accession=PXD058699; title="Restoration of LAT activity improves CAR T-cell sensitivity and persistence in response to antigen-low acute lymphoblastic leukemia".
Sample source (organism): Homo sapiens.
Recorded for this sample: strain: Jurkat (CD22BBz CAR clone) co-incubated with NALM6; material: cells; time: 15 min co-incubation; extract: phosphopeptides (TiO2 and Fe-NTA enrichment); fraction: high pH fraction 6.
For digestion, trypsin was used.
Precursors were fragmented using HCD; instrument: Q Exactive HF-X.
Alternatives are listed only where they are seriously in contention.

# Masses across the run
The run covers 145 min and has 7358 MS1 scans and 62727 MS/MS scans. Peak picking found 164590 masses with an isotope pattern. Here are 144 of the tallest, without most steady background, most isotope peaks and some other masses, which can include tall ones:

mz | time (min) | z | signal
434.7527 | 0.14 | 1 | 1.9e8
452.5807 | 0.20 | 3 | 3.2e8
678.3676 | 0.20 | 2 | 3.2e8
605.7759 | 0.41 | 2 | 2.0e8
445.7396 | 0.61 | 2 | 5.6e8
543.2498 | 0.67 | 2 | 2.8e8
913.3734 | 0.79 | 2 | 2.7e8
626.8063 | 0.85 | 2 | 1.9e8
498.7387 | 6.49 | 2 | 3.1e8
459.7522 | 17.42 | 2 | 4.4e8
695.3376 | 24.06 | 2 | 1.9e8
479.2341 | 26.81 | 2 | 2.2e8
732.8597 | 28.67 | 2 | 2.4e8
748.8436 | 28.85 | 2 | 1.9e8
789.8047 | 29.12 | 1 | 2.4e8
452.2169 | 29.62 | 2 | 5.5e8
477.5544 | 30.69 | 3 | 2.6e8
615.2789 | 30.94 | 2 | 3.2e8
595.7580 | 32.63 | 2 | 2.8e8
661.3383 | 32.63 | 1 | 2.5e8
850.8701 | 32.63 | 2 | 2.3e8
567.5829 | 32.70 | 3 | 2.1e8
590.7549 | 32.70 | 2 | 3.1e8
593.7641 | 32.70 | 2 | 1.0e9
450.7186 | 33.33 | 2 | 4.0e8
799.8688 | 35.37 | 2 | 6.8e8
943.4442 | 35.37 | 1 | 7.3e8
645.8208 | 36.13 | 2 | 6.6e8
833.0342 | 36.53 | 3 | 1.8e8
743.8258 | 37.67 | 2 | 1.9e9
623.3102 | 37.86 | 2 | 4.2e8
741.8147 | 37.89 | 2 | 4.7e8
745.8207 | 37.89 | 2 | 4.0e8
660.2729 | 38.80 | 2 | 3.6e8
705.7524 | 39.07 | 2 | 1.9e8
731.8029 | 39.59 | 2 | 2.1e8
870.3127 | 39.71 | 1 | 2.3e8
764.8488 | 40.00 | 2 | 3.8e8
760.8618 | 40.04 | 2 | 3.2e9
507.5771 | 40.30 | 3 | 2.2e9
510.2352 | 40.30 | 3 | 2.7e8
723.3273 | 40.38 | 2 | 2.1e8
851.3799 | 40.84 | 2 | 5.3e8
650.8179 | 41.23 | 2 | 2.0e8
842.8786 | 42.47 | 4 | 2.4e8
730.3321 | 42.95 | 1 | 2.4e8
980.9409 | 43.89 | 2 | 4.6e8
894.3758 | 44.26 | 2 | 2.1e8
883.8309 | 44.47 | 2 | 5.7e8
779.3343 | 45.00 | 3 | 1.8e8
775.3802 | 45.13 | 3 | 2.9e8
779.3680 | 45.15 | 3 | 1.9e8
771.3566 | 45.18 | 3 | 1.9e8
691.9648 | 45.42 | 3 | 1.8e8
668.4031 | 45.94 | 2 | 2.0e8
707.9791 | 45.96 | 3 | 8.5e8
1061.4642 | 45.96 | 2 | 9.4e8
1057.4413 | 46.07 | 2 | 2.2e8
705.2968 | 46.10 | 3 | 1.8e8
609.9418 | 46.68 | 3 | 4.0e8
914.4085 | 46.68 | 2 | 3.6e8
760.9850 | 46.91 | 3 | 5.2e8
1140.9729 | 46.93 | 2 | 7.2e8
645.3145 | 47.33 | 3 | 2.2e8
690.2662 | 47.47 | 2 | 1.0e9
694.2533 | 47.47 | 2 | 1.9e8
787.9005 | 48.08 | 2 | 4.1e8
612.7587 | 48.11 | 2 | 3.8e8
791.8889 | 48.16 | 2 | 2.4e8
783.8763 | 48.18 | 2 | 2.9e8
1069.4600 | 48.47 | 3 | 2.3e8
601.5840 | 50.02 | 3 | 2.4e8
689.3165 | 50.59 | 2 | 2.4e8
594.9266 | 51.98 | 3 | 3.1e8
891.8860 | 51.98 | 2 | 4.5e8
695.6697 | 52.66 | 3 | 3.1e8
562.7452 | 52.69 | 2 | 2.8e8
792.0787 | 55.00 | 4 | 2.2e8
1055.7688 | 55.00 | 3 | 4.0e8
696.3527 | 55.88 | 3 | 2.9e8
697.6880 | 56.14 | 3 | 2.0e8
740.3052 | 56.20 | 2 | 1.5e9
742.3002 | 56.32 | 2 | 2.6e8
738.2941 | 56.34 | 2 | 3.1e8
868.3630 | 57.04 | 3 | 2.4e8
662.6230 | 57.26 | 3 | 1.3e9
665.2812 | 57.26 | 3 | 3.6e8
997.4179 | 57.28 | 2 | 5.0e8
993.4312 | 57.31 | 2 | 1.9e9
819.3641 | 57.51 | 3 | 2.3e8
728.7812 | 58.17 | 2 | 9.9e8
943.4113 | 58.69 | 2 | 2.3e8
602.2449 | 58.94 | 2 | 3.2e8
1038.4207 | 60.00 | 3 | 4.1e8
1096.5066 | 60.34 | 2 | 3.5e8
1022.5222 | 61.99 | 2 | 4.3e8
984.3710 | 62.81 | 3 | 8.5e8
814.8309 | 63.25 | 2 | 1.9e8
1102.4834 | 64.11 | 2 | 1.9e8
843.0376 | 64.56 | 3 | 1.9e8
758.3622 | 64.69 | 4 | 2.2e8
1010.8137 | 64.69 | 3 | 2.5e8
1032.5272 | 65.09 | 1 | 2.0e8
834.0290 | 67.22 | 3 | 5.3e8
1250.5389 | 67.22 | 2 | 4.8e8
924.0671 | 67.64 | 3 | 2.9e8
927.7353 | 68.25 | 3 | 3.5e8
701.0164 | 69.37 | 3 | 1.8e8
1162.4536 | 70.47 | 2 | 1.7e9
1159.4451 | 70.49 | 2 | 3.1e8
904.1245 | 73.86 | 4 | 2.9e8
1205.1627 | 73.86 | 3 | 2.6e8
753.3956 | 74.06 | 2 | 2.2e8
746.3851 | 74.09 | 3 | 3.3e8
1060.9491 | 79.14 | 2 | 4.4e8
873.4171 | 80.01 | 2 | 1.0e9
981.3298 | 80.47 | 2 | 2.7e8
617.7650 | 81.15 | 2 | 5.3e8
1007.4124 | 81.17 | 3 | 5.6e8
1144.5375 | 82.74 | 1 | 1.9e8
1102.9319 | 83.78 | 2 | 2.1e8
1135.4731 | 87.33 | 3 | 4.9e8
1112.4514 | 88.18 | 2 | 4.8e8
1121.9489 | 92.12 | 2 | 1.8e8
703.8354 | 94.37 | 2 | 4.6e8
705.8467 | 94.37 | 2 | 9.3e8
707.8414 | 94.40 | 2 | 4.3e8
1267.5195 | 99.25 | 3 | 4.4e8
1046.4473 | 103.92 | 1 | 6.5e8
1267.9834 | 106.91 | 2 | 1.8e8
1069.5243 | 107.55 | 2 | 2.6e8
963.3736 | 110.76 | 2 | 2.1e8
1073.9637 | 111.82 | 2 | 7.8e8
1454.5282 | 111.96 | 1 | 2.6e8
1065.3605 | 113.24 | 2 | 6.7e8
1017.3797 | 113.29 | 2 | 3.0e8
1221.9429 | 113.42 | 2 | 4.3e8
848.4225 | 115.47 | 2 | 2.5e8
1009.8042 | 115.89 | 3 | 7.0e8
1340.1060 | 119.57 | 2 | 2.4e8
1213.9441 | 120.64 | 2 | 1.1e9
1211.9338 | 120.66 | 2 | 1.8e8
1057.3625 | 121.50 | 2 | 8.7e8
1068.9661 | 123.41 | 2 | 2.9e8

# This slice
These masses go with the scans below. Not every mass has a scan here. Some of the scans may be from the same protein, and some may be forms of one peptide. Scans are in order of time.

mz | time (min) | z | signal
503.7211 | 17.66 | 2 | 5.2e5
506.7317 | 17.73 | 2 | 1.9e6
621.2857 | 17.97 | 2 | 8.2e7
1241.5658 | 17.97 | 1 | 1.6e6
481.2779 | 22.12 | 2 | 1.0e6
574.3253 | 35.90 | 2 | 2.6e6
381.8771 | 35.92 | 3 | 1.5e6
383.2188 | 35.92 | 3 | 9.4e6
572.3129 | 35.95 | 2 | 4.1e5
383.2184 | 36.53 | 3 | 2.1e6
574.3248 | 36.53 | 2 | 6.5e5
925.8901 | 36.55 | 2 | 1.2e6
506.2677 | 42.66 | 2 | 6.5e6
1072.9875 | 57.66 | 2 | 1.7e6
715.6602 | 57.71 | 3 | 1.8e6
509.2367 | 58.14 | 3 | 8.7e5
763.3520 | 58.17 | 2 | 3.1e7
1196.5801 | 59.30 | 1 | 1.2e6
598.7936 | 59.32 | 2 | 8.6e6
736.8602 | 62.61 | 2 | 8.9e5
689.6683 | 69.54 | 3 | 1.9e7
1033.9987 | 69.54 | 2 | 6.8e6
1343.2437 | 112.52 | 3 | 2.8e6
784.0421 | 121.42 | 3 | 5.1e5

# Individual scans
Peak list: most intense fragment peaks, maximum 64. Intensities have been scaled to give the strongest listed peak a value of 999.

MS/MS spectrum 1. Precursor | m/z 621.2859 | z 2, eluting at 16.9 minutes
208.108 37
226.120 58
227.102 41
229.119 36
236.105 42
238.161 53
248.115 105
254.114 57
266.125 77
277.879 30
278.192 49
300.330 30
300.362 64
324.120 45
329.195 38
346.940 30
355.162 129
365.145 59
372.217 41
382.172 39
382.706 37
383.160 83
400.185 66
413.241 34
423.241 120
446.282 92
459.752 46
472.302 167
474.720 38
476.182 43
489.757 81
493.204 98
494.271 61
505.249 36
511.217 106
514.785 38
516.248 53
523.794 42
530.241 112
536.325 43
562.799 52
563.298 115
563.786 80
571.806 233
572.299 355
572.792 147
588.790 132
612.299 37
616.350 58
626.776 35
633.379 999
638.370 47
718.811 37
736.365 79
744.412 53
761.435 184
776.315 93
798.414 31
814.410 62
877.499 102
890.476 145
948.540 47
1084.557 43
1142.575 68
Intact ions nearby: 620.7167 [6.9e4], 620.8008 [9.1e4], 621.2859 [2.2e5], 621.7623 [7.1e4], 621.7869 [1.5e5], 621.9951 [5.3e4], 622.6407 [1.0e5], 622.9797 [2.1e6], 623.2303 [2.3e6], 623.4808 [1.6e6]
Fragment ions: 238.16: y2 +GR(+6), 423.24: y4 +GQ, 536.33: y5 +I, 633.38: y6 +P, 761.44: y7 +Q, 890.48: y8 +E, 494.27: y9^2 +P, 616.35: y6-17, 744.41: y7-17, 254.11: b3-98, 383.16: b4-98, 511.22: b5-98, 572.30: prec-98^2, 226.12: internal QP, 227.10: internal PE, 355.16: internal PEQ
Peptide: SS(ph)PEQPIGQGR(+6)
Probability: 75%
Not ruled out: S(ph)SPEQPIGQGR(+6), probability 20%
Too few site-determining ions to place the modification firmly.
From: Integrator complex subunit 1 (INTS1, Q8N201)

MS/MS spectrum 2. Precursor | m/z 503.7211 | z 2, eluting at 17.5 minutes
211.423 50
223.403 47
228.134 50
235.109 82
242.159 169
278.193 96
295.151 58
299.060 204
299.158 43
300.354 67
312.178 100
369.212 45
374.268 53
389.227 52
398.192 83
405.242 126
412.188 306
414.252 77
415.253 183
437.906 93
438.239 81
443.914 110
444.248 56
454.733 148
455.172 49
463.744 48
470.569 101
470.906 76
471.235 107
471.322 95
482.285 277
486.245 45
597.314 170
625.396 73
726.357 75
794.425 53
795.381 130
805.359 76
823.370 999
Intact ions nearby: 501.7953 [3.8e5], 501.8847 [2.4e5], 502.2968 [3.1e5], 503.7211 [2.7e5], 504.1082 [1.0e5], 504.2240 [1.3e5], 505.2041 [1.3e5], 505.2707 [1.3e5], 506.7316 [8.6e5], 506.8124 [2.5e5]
Fragment ions: 312.18: y2 +HR, 482.29: y4 +GL, 597.31: y5 +D, 299.16: y5^2, 726.36: y6 +E, 295.15: y2-17, 795.38: y7-98, 398.19: y7-98^2, 454.73: prec-98^2
Peptide: LS(ph)EDGLHR
Probability: 90%
From: Transcription factor ETV6 (ETV6, P41212)

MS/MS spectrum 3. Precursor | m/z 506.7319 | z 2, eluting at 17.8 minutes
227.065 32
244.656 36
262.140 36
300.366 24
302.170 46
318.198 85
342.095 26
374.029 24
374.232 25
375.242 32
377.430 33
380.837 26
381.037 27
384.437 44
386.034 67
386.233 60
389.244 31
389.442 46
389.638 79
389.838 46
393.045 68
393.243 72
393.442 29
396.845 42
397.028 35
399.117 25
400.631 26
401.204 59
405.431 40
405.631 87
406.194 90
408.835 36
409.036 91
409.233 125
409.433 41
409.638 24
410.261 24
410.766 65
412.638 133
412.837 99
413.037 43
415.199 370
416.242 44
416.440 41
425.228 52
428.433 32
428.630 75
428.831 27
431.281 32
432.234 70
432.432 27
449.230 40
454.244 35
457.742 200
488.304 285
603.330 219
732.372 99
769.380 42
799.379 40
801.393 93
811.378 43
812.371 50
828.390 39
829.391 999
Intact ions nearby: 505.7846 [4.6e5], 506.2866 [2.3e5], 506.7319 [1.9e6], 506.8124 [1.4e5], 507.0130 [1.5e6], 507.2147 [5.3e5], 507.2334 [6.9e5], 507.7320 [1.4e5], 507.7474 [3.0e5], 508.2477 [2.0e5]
Compared with scan 2, this peptide measures about 6.02 Da heavier. Shifted by that mass, divided by the ion's charge: scan 2's y2 to 318.20, y4 to 488.30, y5 to 603.33, y5^2 to 302.17, y6 to 732.37.
Fragment ions: 318.20: y2 +HR(+6), 431.28: y3 +L, 488.30: y4 +G, 244.66: y4^2, 603.33: y5 +D, 302.17: y5^2, 732.37: y6 +E, 801.39: y7-98, 401.20: y7-98^2, 457.74: prec-98^2
Peptide: LS(ph)EDGLHR(+6)
Probability: 99%
From: Transcription factor ETV6 (ETV6, P41212)

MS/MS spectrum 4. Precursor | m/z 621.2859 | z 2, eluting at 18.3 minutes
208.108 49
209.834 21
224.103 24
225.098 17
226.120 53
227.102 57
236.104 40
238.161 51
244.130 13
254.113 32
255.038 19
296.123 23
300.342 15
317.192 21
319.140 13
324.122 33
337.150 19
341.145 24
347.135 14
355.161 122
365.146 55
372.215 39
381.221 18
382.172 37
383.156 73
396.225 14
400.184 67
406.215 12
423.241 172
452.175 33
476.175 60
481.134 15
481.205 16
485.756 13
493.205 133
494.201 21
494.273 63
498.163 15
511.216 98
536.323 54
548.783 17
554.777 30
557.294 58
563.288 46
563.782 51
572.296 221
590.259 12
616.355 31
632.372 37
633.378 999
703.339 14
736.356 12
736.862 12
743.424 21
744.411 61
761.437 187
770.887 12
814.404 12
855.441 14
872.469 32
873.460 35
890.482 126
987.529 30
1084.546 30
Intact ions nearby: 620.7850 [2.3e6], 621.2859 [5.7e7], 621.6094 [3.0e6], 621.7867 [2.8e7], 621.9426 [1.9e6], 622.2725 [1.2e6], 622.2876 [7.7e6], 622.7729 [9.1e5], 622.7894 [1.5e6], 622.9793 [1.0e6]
Fragment ions: 238.16: y2 +GR(+6), 423.24: y4 +GQ, 536.32: y5 +I, 633.38: y6 +P, 317.19: y6^2, 761.44: y7 +Q, 381.22: y7^2, 890.48: y8 +E, 987.53: y9 +P, 494.27: y9^2, 255.04: b2 +SS(ph), 481.13: b4 +PE, 406.22: y4-17, 616.36: y6-17, 744.41: y7-17, 872.47: y8-18, 873.46: y8-17, 485.76: y9-17^2, 254.11: b3-98, 383.16: b4-98, 511.22: b5-98, 572.30: prec-98^2, 226.12: internal QP, 227.10: internal PE, 337.15: internal PEQ-18, 355.16: internal PEQ, 396.23: internal QPIG
Peptide: SS(ph)PEQPIGQGR(+6)
Probability: 85%
Not ruled out: S(ph)SPEQPIGQGR(+6), probability 15%
Too few site-determining ions to place the modification firmly.
From: Integrator complex subunit 1 (INTS1, Q8N201)

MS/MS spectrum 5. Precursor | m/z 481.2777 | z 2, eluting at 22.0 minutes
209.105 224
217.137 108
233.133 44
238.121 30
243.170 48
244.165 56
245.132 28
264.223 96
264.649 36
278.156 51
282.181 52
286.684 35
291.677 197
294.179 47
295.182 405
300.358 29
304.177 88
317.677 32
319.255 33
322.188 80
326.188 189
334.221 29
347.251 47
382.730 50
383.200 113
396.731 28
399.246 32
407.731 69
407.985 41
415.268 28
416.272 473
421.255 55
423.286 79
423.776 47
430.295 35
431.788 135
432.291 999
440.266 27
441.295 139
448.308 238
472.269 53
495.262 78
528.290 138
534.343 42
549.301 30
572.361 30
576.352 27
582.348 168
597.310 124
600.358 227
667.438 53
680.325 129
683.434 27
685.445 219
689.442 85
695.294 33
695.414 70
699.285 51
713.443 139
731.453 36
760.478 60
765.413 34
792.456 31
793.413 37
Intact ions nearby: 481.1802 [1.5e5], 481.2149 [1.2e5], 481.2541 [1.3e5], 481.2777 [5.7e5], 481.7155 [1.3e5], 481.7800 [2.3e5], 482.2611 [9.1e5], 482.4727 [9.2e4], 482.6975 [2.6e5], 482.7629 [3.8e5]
Fragment ions: 264.22: y2 +IK(+4), 448.31: y4 +PS, 347.25: b3 +R(+6)AI, 334.22: y3-17, 430.30: y4-18, 217.14: b2-17, 416.27: b4-98, 600.36: b6-98, 680.33: b6-18, 713.44: b7-98, 793.41: b7-18, 319.26: a3, 432.29: prec-98^2, 472.27: prec-18^2
Peptide: R(+6)AIS(ph)PSIK(+4)
Probability: 99%
From: Integrator complex subunit 1 (INTS1, Q8N201)

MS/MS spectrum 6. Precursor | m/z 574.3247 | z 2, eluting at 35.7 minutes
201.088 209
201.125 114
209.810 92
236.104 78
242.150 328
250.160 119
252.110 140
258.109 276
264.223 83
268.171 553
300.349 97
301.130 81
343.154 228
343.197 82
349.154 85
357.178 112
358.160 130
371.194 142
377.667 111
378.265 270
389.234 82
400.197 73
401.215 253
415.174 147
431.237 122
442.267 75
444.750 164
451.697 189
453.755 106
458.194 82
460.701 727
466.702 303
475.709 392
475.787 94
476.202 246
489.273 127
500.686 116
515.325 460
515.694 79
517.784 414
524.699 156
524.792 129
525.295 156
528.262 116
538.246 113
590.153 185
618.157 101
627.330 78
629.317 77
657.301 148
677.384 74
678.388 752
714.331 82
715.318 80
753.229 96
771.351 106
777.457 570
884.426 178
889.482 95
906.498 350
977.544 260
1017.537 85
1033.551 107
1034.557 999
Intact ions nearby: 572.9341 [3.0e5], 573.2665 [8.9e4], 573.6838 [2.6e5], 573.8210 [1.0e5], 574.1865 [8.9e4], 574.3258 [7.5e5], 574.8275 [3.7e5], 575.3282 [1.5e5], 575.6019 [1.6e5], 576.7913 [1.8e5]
Fragment ions: 264.22: y2 +LK(+4), 378.27: y3 +N, 515.33: y4 +H, 678.39: y5 +Y, 777.46: y6 +V, 389.23: y6^2, 906.50: y7 +E, 453.76: y7^2, 977.54: y8 +A, 489.27: y8^2, 1034.56: y9 +G, 517.78: y9^2, 242.15: b3 +IGA, 371.19: b4 +E, 884.43: b8, 889.48: y7-17, 444.75: y7-18^2, 1017.54: y9-17, 343.20: a4, 201.09: internal AE, 252.11: internal HN, 258.11: internal GAE, 301.13: internal YH, 357.18: internal GAEV, 400.20: internal VYH, 415.17: internal YHN
Peptide: IGAEVYHNLK(+4)
Probability: 99%
From: Alpha-enolase (ENO1, P06733)

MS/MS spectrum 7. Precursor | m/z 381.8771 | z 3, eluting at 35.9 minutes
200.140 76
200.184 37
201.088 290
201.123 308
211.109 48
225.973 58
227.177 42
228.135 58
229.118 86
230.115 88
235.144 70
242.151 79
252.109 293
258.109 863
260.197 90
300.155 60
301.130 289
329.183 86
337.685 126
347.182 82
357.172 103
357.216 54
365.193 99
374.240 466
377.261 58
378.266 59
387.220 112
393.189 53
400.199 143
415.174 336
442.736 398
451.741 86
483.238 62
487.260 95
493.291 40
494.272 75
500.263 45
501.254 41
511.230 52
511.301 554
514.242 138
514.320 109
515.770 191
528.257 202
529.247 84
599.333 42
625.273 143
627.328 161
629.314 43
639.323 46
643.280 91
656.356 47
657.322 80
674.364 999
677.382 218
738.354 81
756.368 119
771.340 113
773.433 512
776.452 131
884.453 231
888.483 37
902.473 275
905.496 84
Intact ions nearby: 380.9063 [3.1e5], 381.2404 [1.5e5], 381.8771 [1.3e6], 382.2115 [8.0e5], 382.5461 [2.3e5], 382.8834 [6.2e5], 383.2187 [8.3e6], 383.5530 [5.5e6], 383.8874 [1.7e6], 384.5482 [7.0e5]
Relative to scan 6, the neutral mass is about 4.03 Da lighter. Recurring here: that scan's b3. Moved by the same mass: that scan's y2 to 260.20, y3 to 374.24, y4 to 511.30, y5 to 674.36, y6 to 773.43.
Fragment ions: 260.20: y2 +LK, 374.24: y3 +N, 511.30: y4 +H, 674.36: y5 +Y, 337.69: y5^2, 773.43: y6 +V, 387.22: y6^2, 902.47: y7 +E, 451.74: y7^2, 487.26: y8^2 +A, 515.77: y9^2 +G, 242.15: b3 +IGA, 357.22: y3-17, 493.29: y4-18, 494.27: y4-17, 442.74: y7-18^2, 200.14: internal NL-28, 201.09: internal AE, 201.12: internal EV-28, 211.11: internal EV-18, 228.14: internal NL, 229.12: internal EV, 252.11: internal HN, 258.11: internal GAE, 300.16: internal AEV, 301.13: internal YH, 365.19: internal HNL, 400.20: internal VYH, 415.17: internal YHN, 514.24: internal VYHN, 528.26: internal YHNL
Peptide: IGAEVYHNLK
Probability: 99%
From: Alpha-enolase (ENO1, P06733)

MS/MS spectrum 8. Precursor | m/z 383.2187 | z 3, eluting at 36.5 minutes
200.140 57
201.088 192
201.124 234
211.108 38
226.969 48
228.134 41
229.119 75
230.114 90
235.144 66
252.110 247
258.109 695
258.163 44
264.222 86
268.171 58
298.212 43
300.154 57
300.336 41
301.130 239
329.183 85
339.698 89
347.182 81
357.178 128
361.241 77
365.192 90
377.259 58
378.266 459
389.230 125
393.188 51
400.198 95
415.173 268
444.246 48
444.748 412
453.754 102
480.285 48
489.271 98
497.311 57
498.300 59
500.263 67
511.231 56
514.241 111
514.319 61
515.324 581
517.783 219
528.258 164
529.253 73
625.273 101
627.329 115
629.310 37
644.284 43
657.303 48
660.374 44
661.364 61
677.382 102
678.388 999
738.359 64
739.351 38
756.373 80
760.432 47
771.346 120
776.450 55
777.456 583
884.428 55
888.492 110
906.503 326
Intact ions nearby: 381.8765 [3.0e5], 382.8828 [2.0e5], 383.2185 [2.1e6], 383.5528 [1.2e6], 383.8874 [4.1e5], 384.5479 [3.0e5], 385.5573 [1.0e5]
Same neutral mass as scan 6, in a different charge state. The peaks in common include that scan's y4, y5, y6, y6^2, y7, y7^2, y8^2 and y9^2.
Fragment ions: 264.22: y2 +LK(+4), 378.27: y3 +N, 515.32: y4 +H, 258.16: y4^2, 678.39: y5 +Y, 339.70: y5^2, 777.46: y6 +V, 389.23: y6^2, 906.50: y7 +E, 453.75: y7^2, 489.27: y8^2 +A, 517.78: y9^2 +G, 884.43: b8, 361.24: y3-17, 497.31: y4-18, 498.30: y4-17, 661.36: y5-17, 760.43: y6-17, 888.49: y7-18, 444.75: y7-18^2, 200.14: internal NL-28, 201.09: internal AE, 201.12: internal EV-28, 211.11: internal EV-18, 228.13: internal NL, 229.12: internal EV, 252.11: internal HN, 258.11: internal GAE, 300.15: internal AEV, 301.13: internal YH, 357.18: internal GAEV, 365.19: internal HNL, 400.20: internal VYH, 415.17: internal YHN, 514.24: internal VYHN, 528.26: internal YHNL
Peptide: IGAEVYHNLK(+4)
Probability: 99%
From: Alpha-enolase (ENO1, P06733)

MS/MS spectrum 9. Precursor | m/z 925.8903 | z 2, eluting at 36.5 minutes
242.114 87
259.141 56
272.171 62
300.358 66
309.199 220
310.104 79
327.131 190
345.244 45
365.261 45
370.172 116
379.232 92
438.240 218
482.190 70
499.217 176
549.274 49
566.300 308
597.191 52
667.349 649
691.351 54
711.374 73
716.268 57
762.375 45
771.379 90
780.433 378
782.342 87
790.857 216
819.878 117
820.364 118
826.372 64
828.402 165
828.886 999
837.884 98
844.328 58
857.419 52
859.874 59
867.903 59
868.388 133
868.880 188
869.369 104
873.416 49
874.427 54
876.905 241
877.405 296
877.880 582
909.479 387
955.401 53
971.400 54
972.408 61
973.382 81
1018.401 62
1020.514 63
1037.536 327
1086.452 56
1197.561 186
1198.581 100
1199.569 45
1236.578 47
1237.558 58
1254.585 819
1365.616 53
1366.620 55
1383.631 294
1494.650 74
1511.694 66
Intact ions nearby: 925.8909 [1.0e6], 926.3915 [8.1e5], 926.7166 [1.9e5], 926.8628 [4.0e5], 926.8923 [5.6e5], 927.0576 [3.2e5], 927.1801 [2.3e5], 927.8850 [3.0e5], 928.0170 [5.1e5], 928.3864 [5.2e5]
Fragment ions: 309.20: y2 +QR(+6), 438.24: y3 +E, 566.30: y4 +Q, 667.35: y5 +T, 780.43: y6 +L, 909.48: y7 +E, 1037.54: y8 +Q, 1197.56: y9 +C(cam), 1254.59: y10 +G, 1383.63: y11 +E, 1511.69: y12 +Q, 597.19: b5, 549.27: y4-17, 1020.51: y8-17, 1236.58: y10-18, 1237.56: y10-17, 1365.62: y11-18, 1366.62: y11-17, 1494.65: y12-17, 790.86: y13-98^2, 826.37: y14-98^2, 242.11: b3-98, 370.17: b4-98, 499.22: b5-98, 716.27: b7-98, 844.33: b8-98, 973.38: b9-98, 1086.45: b10-98, 876.91: prec-98^2, 877.41: prec-98^2 isotope
Peptide: TAS(ph)QEGC(cam)QELTQEQR(+6)
Probability: 90%
Not ruled out: T(ph)ASQEGC(cam)QELTQEQR(+6), probability 10%
Too few site-determining ions to place the modification firmly.
From: Peroxisomal ATPase PEX1 (PEX1, O43933)

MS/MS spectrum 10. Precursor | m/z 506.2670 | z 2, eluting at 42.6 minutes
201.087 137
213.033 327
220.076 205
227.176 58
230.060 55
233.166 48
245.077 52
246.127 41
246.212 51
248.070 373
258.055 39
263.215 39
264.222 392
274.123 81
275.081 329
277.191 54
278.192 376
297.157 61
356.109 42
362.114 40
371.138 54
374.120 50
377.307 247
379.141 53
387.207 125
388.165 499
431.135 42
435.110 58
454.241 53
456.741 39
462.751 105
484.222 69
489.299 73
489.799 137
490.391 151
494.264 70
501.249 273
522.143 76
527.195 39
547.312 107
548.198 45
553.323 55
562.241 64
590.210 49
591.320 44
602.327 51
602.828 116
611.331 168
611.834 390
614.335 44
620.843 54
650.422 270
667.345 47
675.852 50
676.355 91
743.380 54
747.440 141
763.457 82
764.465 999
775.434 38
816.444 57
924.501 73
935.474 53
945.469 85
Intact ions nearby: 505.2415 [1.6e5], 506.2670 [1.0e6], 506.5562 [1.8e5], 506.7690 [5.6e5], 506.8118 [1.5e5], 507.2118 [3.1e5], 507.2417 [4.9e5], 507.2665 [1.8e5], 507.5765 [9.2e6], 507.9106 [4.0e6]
Fragment ions: 264.22: y2 +LK(+4), 377.31: y3 +L, 490.39: y4 +L, 650.42: y5 +C(cam), 764.47: y6 +N, 924.50: y7 +C(cam), 462.75: y7^2, 248.07: b2 +SC(cam), 362.11: b3 +N, 522.14: b4 +C(cam), 246.21: y2-18, 747.44: y6-17, 454.24: y7-17^2, 230.06: b2-18, 220.08: a2, 387.21: internal C(cam)LL, 388.17: internal NC(cam)L, 435.11: internal C(cam)NC(cam), 501.25: internal NC(cam)LL, 548.20: internal C(cam)NC(cam)L
Peptide: SC(cam)NC(cam)LLLK(+4)
Probability: 99%
From: Alpha-enolase (ENO1, P06733)

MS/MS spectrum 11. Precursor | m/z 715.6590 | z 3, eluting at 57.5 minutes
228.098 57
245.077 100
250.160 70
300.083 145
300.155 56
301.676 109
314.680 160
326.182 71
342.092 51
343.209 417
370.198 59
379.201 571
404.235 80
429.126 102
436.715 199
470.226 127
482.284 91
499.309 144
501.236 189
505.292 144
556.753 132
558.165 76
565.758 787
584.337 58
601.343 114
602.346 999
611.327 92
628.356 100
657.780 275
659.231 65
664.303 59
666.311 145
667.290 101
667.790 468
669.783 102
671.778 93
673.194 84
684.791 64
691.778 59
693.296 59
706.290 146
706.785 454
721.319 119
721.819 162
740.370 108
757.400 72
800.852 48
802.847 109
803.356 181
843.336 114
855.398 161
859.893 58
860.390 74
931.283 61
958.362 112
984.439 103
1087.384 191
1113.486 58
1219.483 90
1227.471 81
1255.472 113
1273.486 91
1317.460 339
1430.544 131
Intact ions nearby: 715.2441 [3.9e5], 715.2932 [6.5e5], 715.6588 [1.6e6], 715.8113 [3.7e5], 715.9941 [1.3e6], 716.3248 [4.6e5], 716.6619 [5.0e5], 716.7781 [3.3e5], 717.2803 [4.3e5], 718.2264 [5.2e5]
Fragment ions: 505.29: y4, 602.35: y5 +P, 301.68: y5^2, 843.34: b7, 958.36: b8 +D, 1317.46: b11 +EDD, 659.23: b11^2, 1430.54: b12 +L, 584.34: y5-18, 404.24: b4-98, 860.39: b8-98, 1219.48: b11-98
Peptide: AR(+6)TS(ph)PDEDEDDLLPPEQK(+4)
Probability: 80%
Not ruled out: AR(+6)T(ph)SPDEDEDDLLPPEQK(+4), probability 10%
Too few site-determining ions to place the modification firmly.
From: Transcription factor E2-alpha (TCF3, P15923)

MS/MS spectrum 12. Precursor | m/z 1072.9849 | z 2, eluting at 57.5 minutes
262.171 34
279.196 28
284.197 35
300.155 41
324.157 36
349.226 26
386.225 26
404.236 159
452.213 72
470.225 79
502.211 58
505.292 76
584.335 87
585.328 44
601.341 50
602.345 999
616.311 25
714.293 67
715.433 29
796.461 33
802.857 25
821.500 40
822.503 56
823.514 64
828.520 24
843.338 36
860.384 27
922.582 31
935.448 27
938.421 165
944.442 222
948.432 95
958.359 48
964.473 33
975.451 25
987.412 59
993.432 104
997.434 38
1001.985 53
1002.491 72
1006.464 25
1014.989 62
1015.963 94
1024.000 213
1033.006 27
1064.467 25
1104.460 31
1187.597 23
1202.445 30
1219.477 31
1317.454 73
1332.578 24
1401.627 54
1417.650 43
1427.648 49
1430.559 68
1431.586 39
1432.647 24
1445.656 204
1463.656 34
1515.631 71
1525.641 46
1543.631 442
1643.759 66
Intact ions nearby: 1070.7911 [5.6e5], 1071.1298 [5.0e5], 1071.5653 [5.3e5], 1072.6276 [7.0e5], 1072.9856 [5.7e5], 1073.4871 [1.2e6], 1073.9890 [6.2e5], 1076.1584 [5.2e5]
Fragment ions: 279.20: y2 +QK(+4), 505.29: y4 +PE, 602.35: y5 +P, 715.43: y6 +L, 828.52: y7 +L, 1187.60: y10 +EDD, 1643.76: y14, 502.21: b4, 714.29: b6 +PD, 843.34: b7 +E, 958.36: b8 +D, 1202.45: b10 +ED, 1317.45: b11 +D, 1430.56: b12 +L, 1543.63: b13 +L, 262.17: y2-17, 584.34: y5-18, 585.33: y5-17, 404.24: b4-98, 616.31: b6-98, 860.38: b8-98, 1104.46: b10-98, 1219.48: b11-98, 1332.58: b12-98, 1445.66: b13-98, 1525.64: b13-18, 1515.63: a13, 1024.00: prec-98^2, 1064.47: prec-17^2, 324.16: internal PPE, 452.21: internal PPEQ
Peptide: AR(+6)TS(ph)PDEDEDDLLPPEQK(+4)
Probability: 95%
Not ruled out: AR(+6)T(ph)SPDEDEDDLLPPEQK(+4), probability 5%
Too few site-determining ions to place the modification firmly.
From: Transcription factor E2-alpha (TCF3, P15923)

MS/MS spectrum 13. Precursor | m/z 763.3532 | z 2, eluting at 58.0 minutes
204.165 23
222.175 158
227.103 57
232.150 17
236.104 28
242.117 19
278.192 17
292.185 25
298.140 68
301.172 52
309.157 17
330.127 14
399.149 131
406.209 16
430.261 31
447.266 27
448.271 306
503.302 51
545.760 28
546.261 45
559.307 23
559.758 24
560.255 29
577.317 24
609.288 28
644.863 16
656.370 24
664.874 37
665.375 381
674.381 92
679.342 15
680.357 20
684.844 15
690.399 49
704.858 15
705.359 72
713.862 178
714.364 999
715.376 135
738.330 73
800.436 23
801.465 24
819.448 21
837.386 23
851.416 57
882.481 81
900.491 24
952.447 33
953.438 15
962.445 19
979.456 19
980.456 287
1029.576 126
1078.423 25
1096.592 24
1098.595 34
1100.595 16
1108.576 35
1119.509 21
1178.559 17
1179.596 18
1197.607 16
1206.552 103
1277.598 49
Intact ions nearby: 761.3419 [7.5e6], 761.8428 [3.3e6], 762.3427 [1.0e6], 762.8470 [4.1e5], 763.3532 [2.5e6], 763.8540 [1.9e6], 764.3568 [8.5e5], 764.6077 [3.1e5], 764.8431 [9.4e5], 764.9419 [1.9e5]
Fragment ions: 222.18: y2 +AK(+4), 448.27: y4 +PE, 577.32: y5 +E, 690.40: y6 +L, 819.45: y7 +E, 1029.58: y9 +PL, 330.13: b2 +S(ph)R(+6), 1078.42: b8, 204.17: y2-18, 430.26: y4-18, 559.31: y5-18, 1098.60: y10-98, 1178.56: y10-18, 232.15: b2-98, 399.15: b3-98, 609.29: b5-98, 738.33: b6-98, 851.42: b7-98, 980.46: b8-98, 1206.55: b10-98, 1277.60: b11-98, 714.36: prec-98^2, 227.10: internal EP, 298.14: internal PEA
Peptide: S(ph)R(+6)S(ph)PLELEPEAK(+4)
Probability: 99%
From: DNA damage-binding protein 2 (DDB2, Q92466)

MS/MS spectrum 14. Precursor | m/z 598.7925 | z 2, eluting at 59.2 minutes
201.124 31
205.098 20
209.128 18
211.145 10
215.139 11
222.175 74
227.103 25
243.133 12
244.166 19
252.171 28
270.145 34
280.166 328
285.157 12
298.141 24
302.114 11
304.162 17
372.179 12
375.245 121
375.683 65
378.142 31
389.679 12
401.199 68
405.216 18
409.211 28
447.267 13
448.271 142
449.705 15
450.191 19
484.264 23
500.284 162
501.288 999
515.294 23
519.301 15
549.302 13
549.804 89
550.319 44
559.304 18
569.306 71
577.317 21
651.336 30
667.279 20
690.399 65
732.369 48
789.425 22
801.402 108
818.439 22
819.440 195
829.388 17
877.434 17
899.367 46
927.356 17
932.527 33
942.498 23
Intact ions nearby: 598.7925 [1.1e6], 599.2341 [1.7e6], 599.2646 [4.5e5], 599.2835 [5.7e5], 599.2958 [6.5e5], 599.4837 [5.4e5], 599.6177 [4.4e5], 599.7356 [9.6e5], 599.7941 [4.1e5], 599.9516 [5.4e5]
Against scan 13, this peptide measures about 329.12 Da lighter. Recurring here: scan 13's y2, y4, y5, y6 and y7.
Fragment ions: 222.18: y2 +AK(+4), 448.27: y4 +PE, 577.32: y5 +E, 690.40: y6 +L, 819.44: y7 +E, 932.53: y8 +L, 515.29: y9^2 +P, 378.14: b3 +S(ph)PL, 559.30: y5-18, 280.17: b3-98, 409.21: b4-98, 651.34: b6-98, 877.43: b8-98, 549.80: prec-98^2, 298.14: internal PEA, 372.18: internal ELE
Peptide: S(ph)PLELEPEAK(+4)
Probability: 99%
From: DNA damage-binding protein 2 (DDB2, Q92466)

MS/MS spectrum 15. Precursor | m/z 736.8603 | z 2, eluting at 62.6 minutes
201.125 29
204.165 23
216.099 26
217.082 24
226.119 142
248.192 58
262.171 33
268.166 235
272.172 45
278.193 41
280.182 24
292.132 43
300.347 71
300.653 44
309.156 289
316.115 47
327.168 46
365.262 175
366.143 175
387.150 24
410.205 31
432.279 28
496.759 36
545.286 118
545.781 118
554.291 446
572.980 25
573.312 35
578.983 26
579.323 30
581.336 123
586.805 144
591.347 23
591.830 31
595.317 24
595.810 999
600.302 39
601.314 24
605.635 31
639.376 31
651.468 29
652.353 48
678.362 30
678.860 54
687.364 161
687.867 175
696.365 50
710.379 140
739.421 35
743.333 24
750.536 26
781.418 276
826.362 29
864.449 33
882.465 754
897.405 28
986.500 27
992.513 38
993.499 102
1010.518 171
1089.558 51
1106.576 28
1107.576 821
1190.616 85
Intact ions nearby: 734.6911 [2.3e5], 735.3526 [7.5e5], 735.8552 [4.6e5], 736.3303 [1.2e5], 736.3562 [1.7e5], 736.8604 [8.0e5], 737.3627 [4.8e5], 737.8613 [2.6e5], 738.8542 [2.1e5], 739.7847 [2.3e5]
Fragment ions: 365.26: y3 +AIR(+6), 581.34: y5 +TD, 710.38: y6 +E, 781.42: y7 +A, 882.47: y8 +T, 1010.52: y9 +Q, 1107.58: y10 +P, 554.29: y10^2, 366.14: b3 +ALT(ph), 864.45: y8-18, 992.51: y9-18, 993.50: y9-17, 496.76: y9-18^2, 1089.56: y10-18, 545.29: y10-18^2, 545.78: y10-17^2, 1190.62: y11-98, 595.81: y11-98^2, 652.35: y12-98^2, 268.17: b3-98, 687.87: prec-98^2, 217.08: internal TD, 226.12: internal PQ, 309.16: internal PQT-18, 327.17: internal PQT
Peptide: ALT(ph)PQTAETDAIR(+6)
Probability: 99%
From: EARP and GARP complex-interacting protein 1 (EIPR1, Q53HC9)

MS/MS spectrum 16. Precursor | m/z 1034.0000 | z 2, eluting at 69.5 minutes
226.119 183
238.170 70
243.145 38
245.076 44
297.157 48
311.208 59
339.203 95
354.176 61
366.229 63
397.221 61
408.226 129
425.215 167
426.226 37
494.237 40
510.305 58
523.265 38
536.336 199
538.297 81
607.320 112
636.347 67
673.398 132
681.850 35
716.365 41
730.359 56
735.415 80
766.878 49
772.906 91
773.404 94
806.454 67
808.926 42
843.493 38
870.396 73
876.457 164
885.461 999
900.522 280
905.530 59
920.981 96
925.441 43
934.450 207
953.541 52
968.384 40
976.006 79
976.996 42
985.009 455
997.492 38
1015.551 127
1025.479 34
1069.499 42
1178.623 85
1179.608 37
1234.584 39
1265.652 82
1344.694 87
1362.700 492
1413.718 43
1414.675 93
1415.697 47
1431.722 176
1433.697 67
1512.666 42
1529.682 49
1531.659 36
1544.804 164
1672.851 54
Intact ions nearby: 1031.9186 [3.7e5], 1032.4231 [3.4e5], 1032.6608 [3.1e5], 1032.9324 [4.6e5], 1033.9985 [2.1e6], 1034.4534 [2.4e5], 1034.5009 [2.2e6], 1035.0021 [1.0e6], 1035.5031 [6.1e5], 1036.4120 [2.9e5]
Fragment ions: 238.17: y2 +SK(+4), 366.23: y3 +Q, 536.34: y5 +GL, 673.40: y6 +H, 843.49: y8 +GL, 900.52: y9 +G, 1015.55: y10 +D, 1178.62: y11 +Y, 1265.65: y12 +S, 1362.70: y13 +P, 681.85: y13^2, 1529.68: y14 +S(ph), 934.45: y18^2, 297.16: b4, 354.18: b5 +G, 425.22: b6 +A, 538.30: b7 +L, 1531.66: b16, 1344.69: y13-18, 1431.72: y14-98, 1512.67: y14-17, 716.37: y14-98^2, 1544.80: y15-98, 772.91: y15-98^2, 1672.85: y17-98, 885.46: y18-98^2, 925.44: y18-18^2, 920.98: y19-98^2, 607.32: b8-98, 1069.50: b12-98, 1433.70: b16-98, 397.22: a6, 510.31: a7, 985.01: prec-98^2, 1025.48: prec-17^2, 226.12: internal GAP, 339.20: internal PGAL, 773.40: y15-98^2 isotope
Peptide: AGAPGALS(ph)PSYDGGLHGLQSK(+4)
Probability: 99%
From: Transcription factor E2-alpha (TCF3, P15923)

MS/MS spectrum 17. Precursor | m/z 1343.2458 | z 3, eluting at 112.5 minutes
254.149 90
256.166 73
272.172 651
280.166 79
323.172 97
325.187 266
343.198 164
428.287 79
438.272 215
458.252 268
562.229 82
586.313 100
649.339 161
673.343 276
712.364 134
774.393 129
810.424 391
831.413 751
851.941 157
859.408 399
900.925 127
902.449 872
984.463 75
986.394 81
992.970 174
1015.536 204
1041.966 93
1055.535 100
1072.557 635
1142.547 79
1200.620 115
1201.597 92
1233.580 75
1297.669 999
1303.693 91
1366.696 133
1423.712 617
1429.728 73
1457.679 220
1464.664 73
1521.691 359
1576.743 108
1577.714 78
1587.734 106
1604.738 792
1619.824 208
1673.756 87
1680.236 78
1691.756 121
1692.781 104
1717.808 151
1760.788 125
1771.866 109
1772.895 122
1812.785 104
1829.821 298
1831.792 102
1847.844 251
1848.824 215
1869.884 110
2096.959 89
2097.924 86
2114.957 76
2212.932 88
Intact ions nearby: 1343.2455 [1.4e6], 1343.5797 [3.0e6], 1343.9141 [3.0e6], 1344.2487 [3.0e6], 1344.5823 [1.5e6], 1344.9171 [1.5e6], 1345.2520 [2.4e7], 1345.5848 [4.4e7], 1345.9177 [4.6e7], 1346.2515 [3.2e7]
Fragment ions: 272.17: y2 +PR, 458.25: y3 +W, 586.31: y4 +Q, 673.34: y5 +S, 774.39: y6 +T, 831.41: y7 +G, 902.45: y8 +A, 1015.54: y9 +L, 1072.56: y10 +G, 1200.62: y11 +Q, 1297.67: y12 +P, 649.34: y12^2, 1464.66: y13 +S(ph), 1521.69: y14 +G, 1717.81: y16 +PV, 859.41: y16^2, 1041.97: y19^2 +PST(ph), 256.17: b3 +ALA, 343.20: b4 +S, 1142.55: b11, 1457.68: b14 +SNN, 1604.74: b15 +F, 1691.76: b16 +S, 1366.70: y13-98, 1423.71: y14-98, 712.36: y14-98^2, 1619.82: y16-98, 810.42: y16-98^2, 900.93: y17-98^2, 992.97: y19-98^2, 325.19: b4-18, 438.27: b5-18, 1673.76: b16-18, 1760.79: b17-98, 2212.93: b21-98, 1576.74: a15, 254.15: internal PVG, 562.23: internal PST(ph)PV
Peptide: ALASIYSPDHSSNNFSS(ph)SPST(ph)PVGS(ph)PQGLAGTSQWPR
Probability: 45%
Not ruled out: ALASIYSPDHSSNNFSSS(ph)PS(ph)TPVGS(ph)PQGLAGTSQWPR, probability 35%; ALASIYSPDHSSNNFSS(ph)SPS(ph)TPVGS(ph)PQGLAGTSQWPR, probability 5%
Too few site-determining ions to place the modification firmly.
From: Transcription factor E2-alpha (TCF3, P15923)

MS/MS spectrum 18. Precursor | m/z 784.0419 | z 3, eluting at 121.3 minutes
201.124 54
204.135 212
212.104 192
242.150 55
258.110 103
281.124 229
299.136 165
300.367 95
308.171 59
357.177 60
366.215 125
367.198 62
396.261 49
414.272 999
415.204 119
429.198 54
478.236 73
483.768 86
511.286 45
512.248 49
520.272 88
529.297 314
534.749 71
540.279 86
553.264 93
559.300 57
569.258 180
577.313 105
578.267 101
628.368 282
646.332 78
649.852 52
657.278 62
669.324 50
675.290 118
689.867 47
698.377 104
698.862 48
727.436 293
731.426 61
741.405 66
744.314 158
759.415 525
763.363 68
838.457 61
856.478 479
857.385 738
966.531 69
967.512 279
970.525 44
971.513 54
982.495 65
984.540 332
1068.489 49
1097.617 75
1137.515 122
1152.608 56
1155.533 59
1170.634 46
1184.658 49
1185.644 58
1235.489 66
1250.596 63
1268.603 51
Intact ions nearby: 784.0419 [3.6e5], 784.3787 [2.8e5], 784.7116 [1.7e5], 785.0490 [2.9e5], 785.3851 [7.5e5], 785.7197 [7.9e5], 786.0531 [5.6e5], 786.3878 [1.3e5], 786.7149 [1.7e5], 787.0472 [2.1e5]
Fragment ions: nothing assigned
Peptide: no confident match

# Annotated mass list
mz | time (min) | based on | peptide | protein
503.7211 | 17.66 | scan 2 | LS(ph)EDGLHR | ETV6
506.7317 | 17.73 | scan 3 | LS(ph)EDGLHR(+6) | ETV6
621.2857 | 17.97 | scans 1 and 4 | SS(ph)PEQPIGQGR(+6) (site uncertain) | INTS1
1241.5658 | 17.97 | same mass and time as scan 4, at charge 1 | SS(ph)PEQPIGQGR(+6) (site uncertain) | INTS1
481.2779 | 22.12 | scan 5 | R(+6)AIS(ph)PSIK(+4) | INTS1
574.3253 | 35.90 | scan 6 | IGAEVYHNLK(+4) | ENO1
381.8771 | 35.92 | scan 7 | IGAEVYHNLK | ENO1
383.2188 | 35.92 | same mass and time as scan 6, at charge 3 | IGAEVYHNLK(+4) | ENO1
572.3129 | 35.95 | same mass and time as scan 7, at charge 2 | IGAEVYHNLK | ENO1
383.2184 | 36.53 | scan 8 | IGAEVYHNLK(+4) | ENO1
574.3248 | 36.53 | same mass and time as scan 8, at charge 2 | IGAEVYHNLK(+4) | ENO1
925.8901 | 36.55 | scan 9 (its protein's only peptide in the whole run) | TAS(ph)QEGC(cam)QELTQEQR(+6) (site uncertain) | PEX1 (rests on one peptide)
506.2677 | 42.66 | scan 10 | SC(cam)NC(cam)LLLK(+4) | ENO1
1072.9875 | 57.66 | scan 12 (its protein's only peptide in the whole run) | AR(+6)TS(ph)PDEDEDDLLPPEQK(+4) (site uncertain) | TCF3 (rests on one peptide)
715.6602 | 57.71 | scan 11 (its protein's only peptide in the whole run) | AR(+6)TS(ph)PDEDEDDLLPPEQK(+4) (site uncertain) | TCF3 (rests on one peptide)
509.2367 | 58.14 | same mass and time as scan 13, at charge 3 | S(ph)R(+6)S(ph)PLELEPEAK(+4) | DDB2
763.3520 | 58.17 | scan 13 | S(ph)R(+6)S(ph)PLELEPEAK(+4) | DDB2
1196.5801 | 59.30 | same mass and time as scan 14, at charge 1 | S(ph)PLELEPEAK(+4) | DDB2
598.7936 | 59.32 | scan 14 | S(ph)PLELEPEAK(+4) | DDB2
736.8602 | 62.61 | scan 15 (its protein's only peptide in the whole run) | ALT(ph)PQTAETDAIR(+6) | EIPR1 (rests on one peptide)
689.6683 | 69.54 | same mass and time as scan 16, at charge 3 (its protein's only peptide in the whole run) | AGAPGALS(ph)PSYDGGLHGLQSK(+4) | TCF3 (rests on one peptide)
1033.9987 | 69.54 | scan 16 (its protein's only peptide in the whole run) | AGAPGALS(ph)PSYDGGLHGLQSK(+4) | TCF3 (rests on one peptide)
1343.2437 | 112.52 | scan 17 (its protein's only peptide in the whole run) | ALASIYSPDHSSNNFSS(ph)SPST(ph)PVGS(ph)PQGLAGTSQWPR (site uncertain) | TCF3 (rests on one peptide)
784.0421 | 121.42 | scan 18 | no label | -

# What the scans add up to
- Scans 1, 4 and 5: 2 peptides of Integrator complex subunit 1 (INTS1, Q8N201). These scans cover residues 101-108 and 1326-1336 of its 2190 residues.
- Scans 6, 7, 8 and 10: 2 peptides of Alpha-enolase (ENO1, P06733). These scans cover residues 184-193 and 336-343 of its 434 residues.
- Scans 11, 12, 16 and 17: 3 peptides of Transcription factor E2-alpha (TCF3, P15923). These scans cover residues 335-392 and 526-543 of its 654 residues.
- Scans 13 and 14: 2 peptides of DNA damage-binding protein 2 (DDB2, Q92466). These scans cover residues 24-35 of its 427 residues.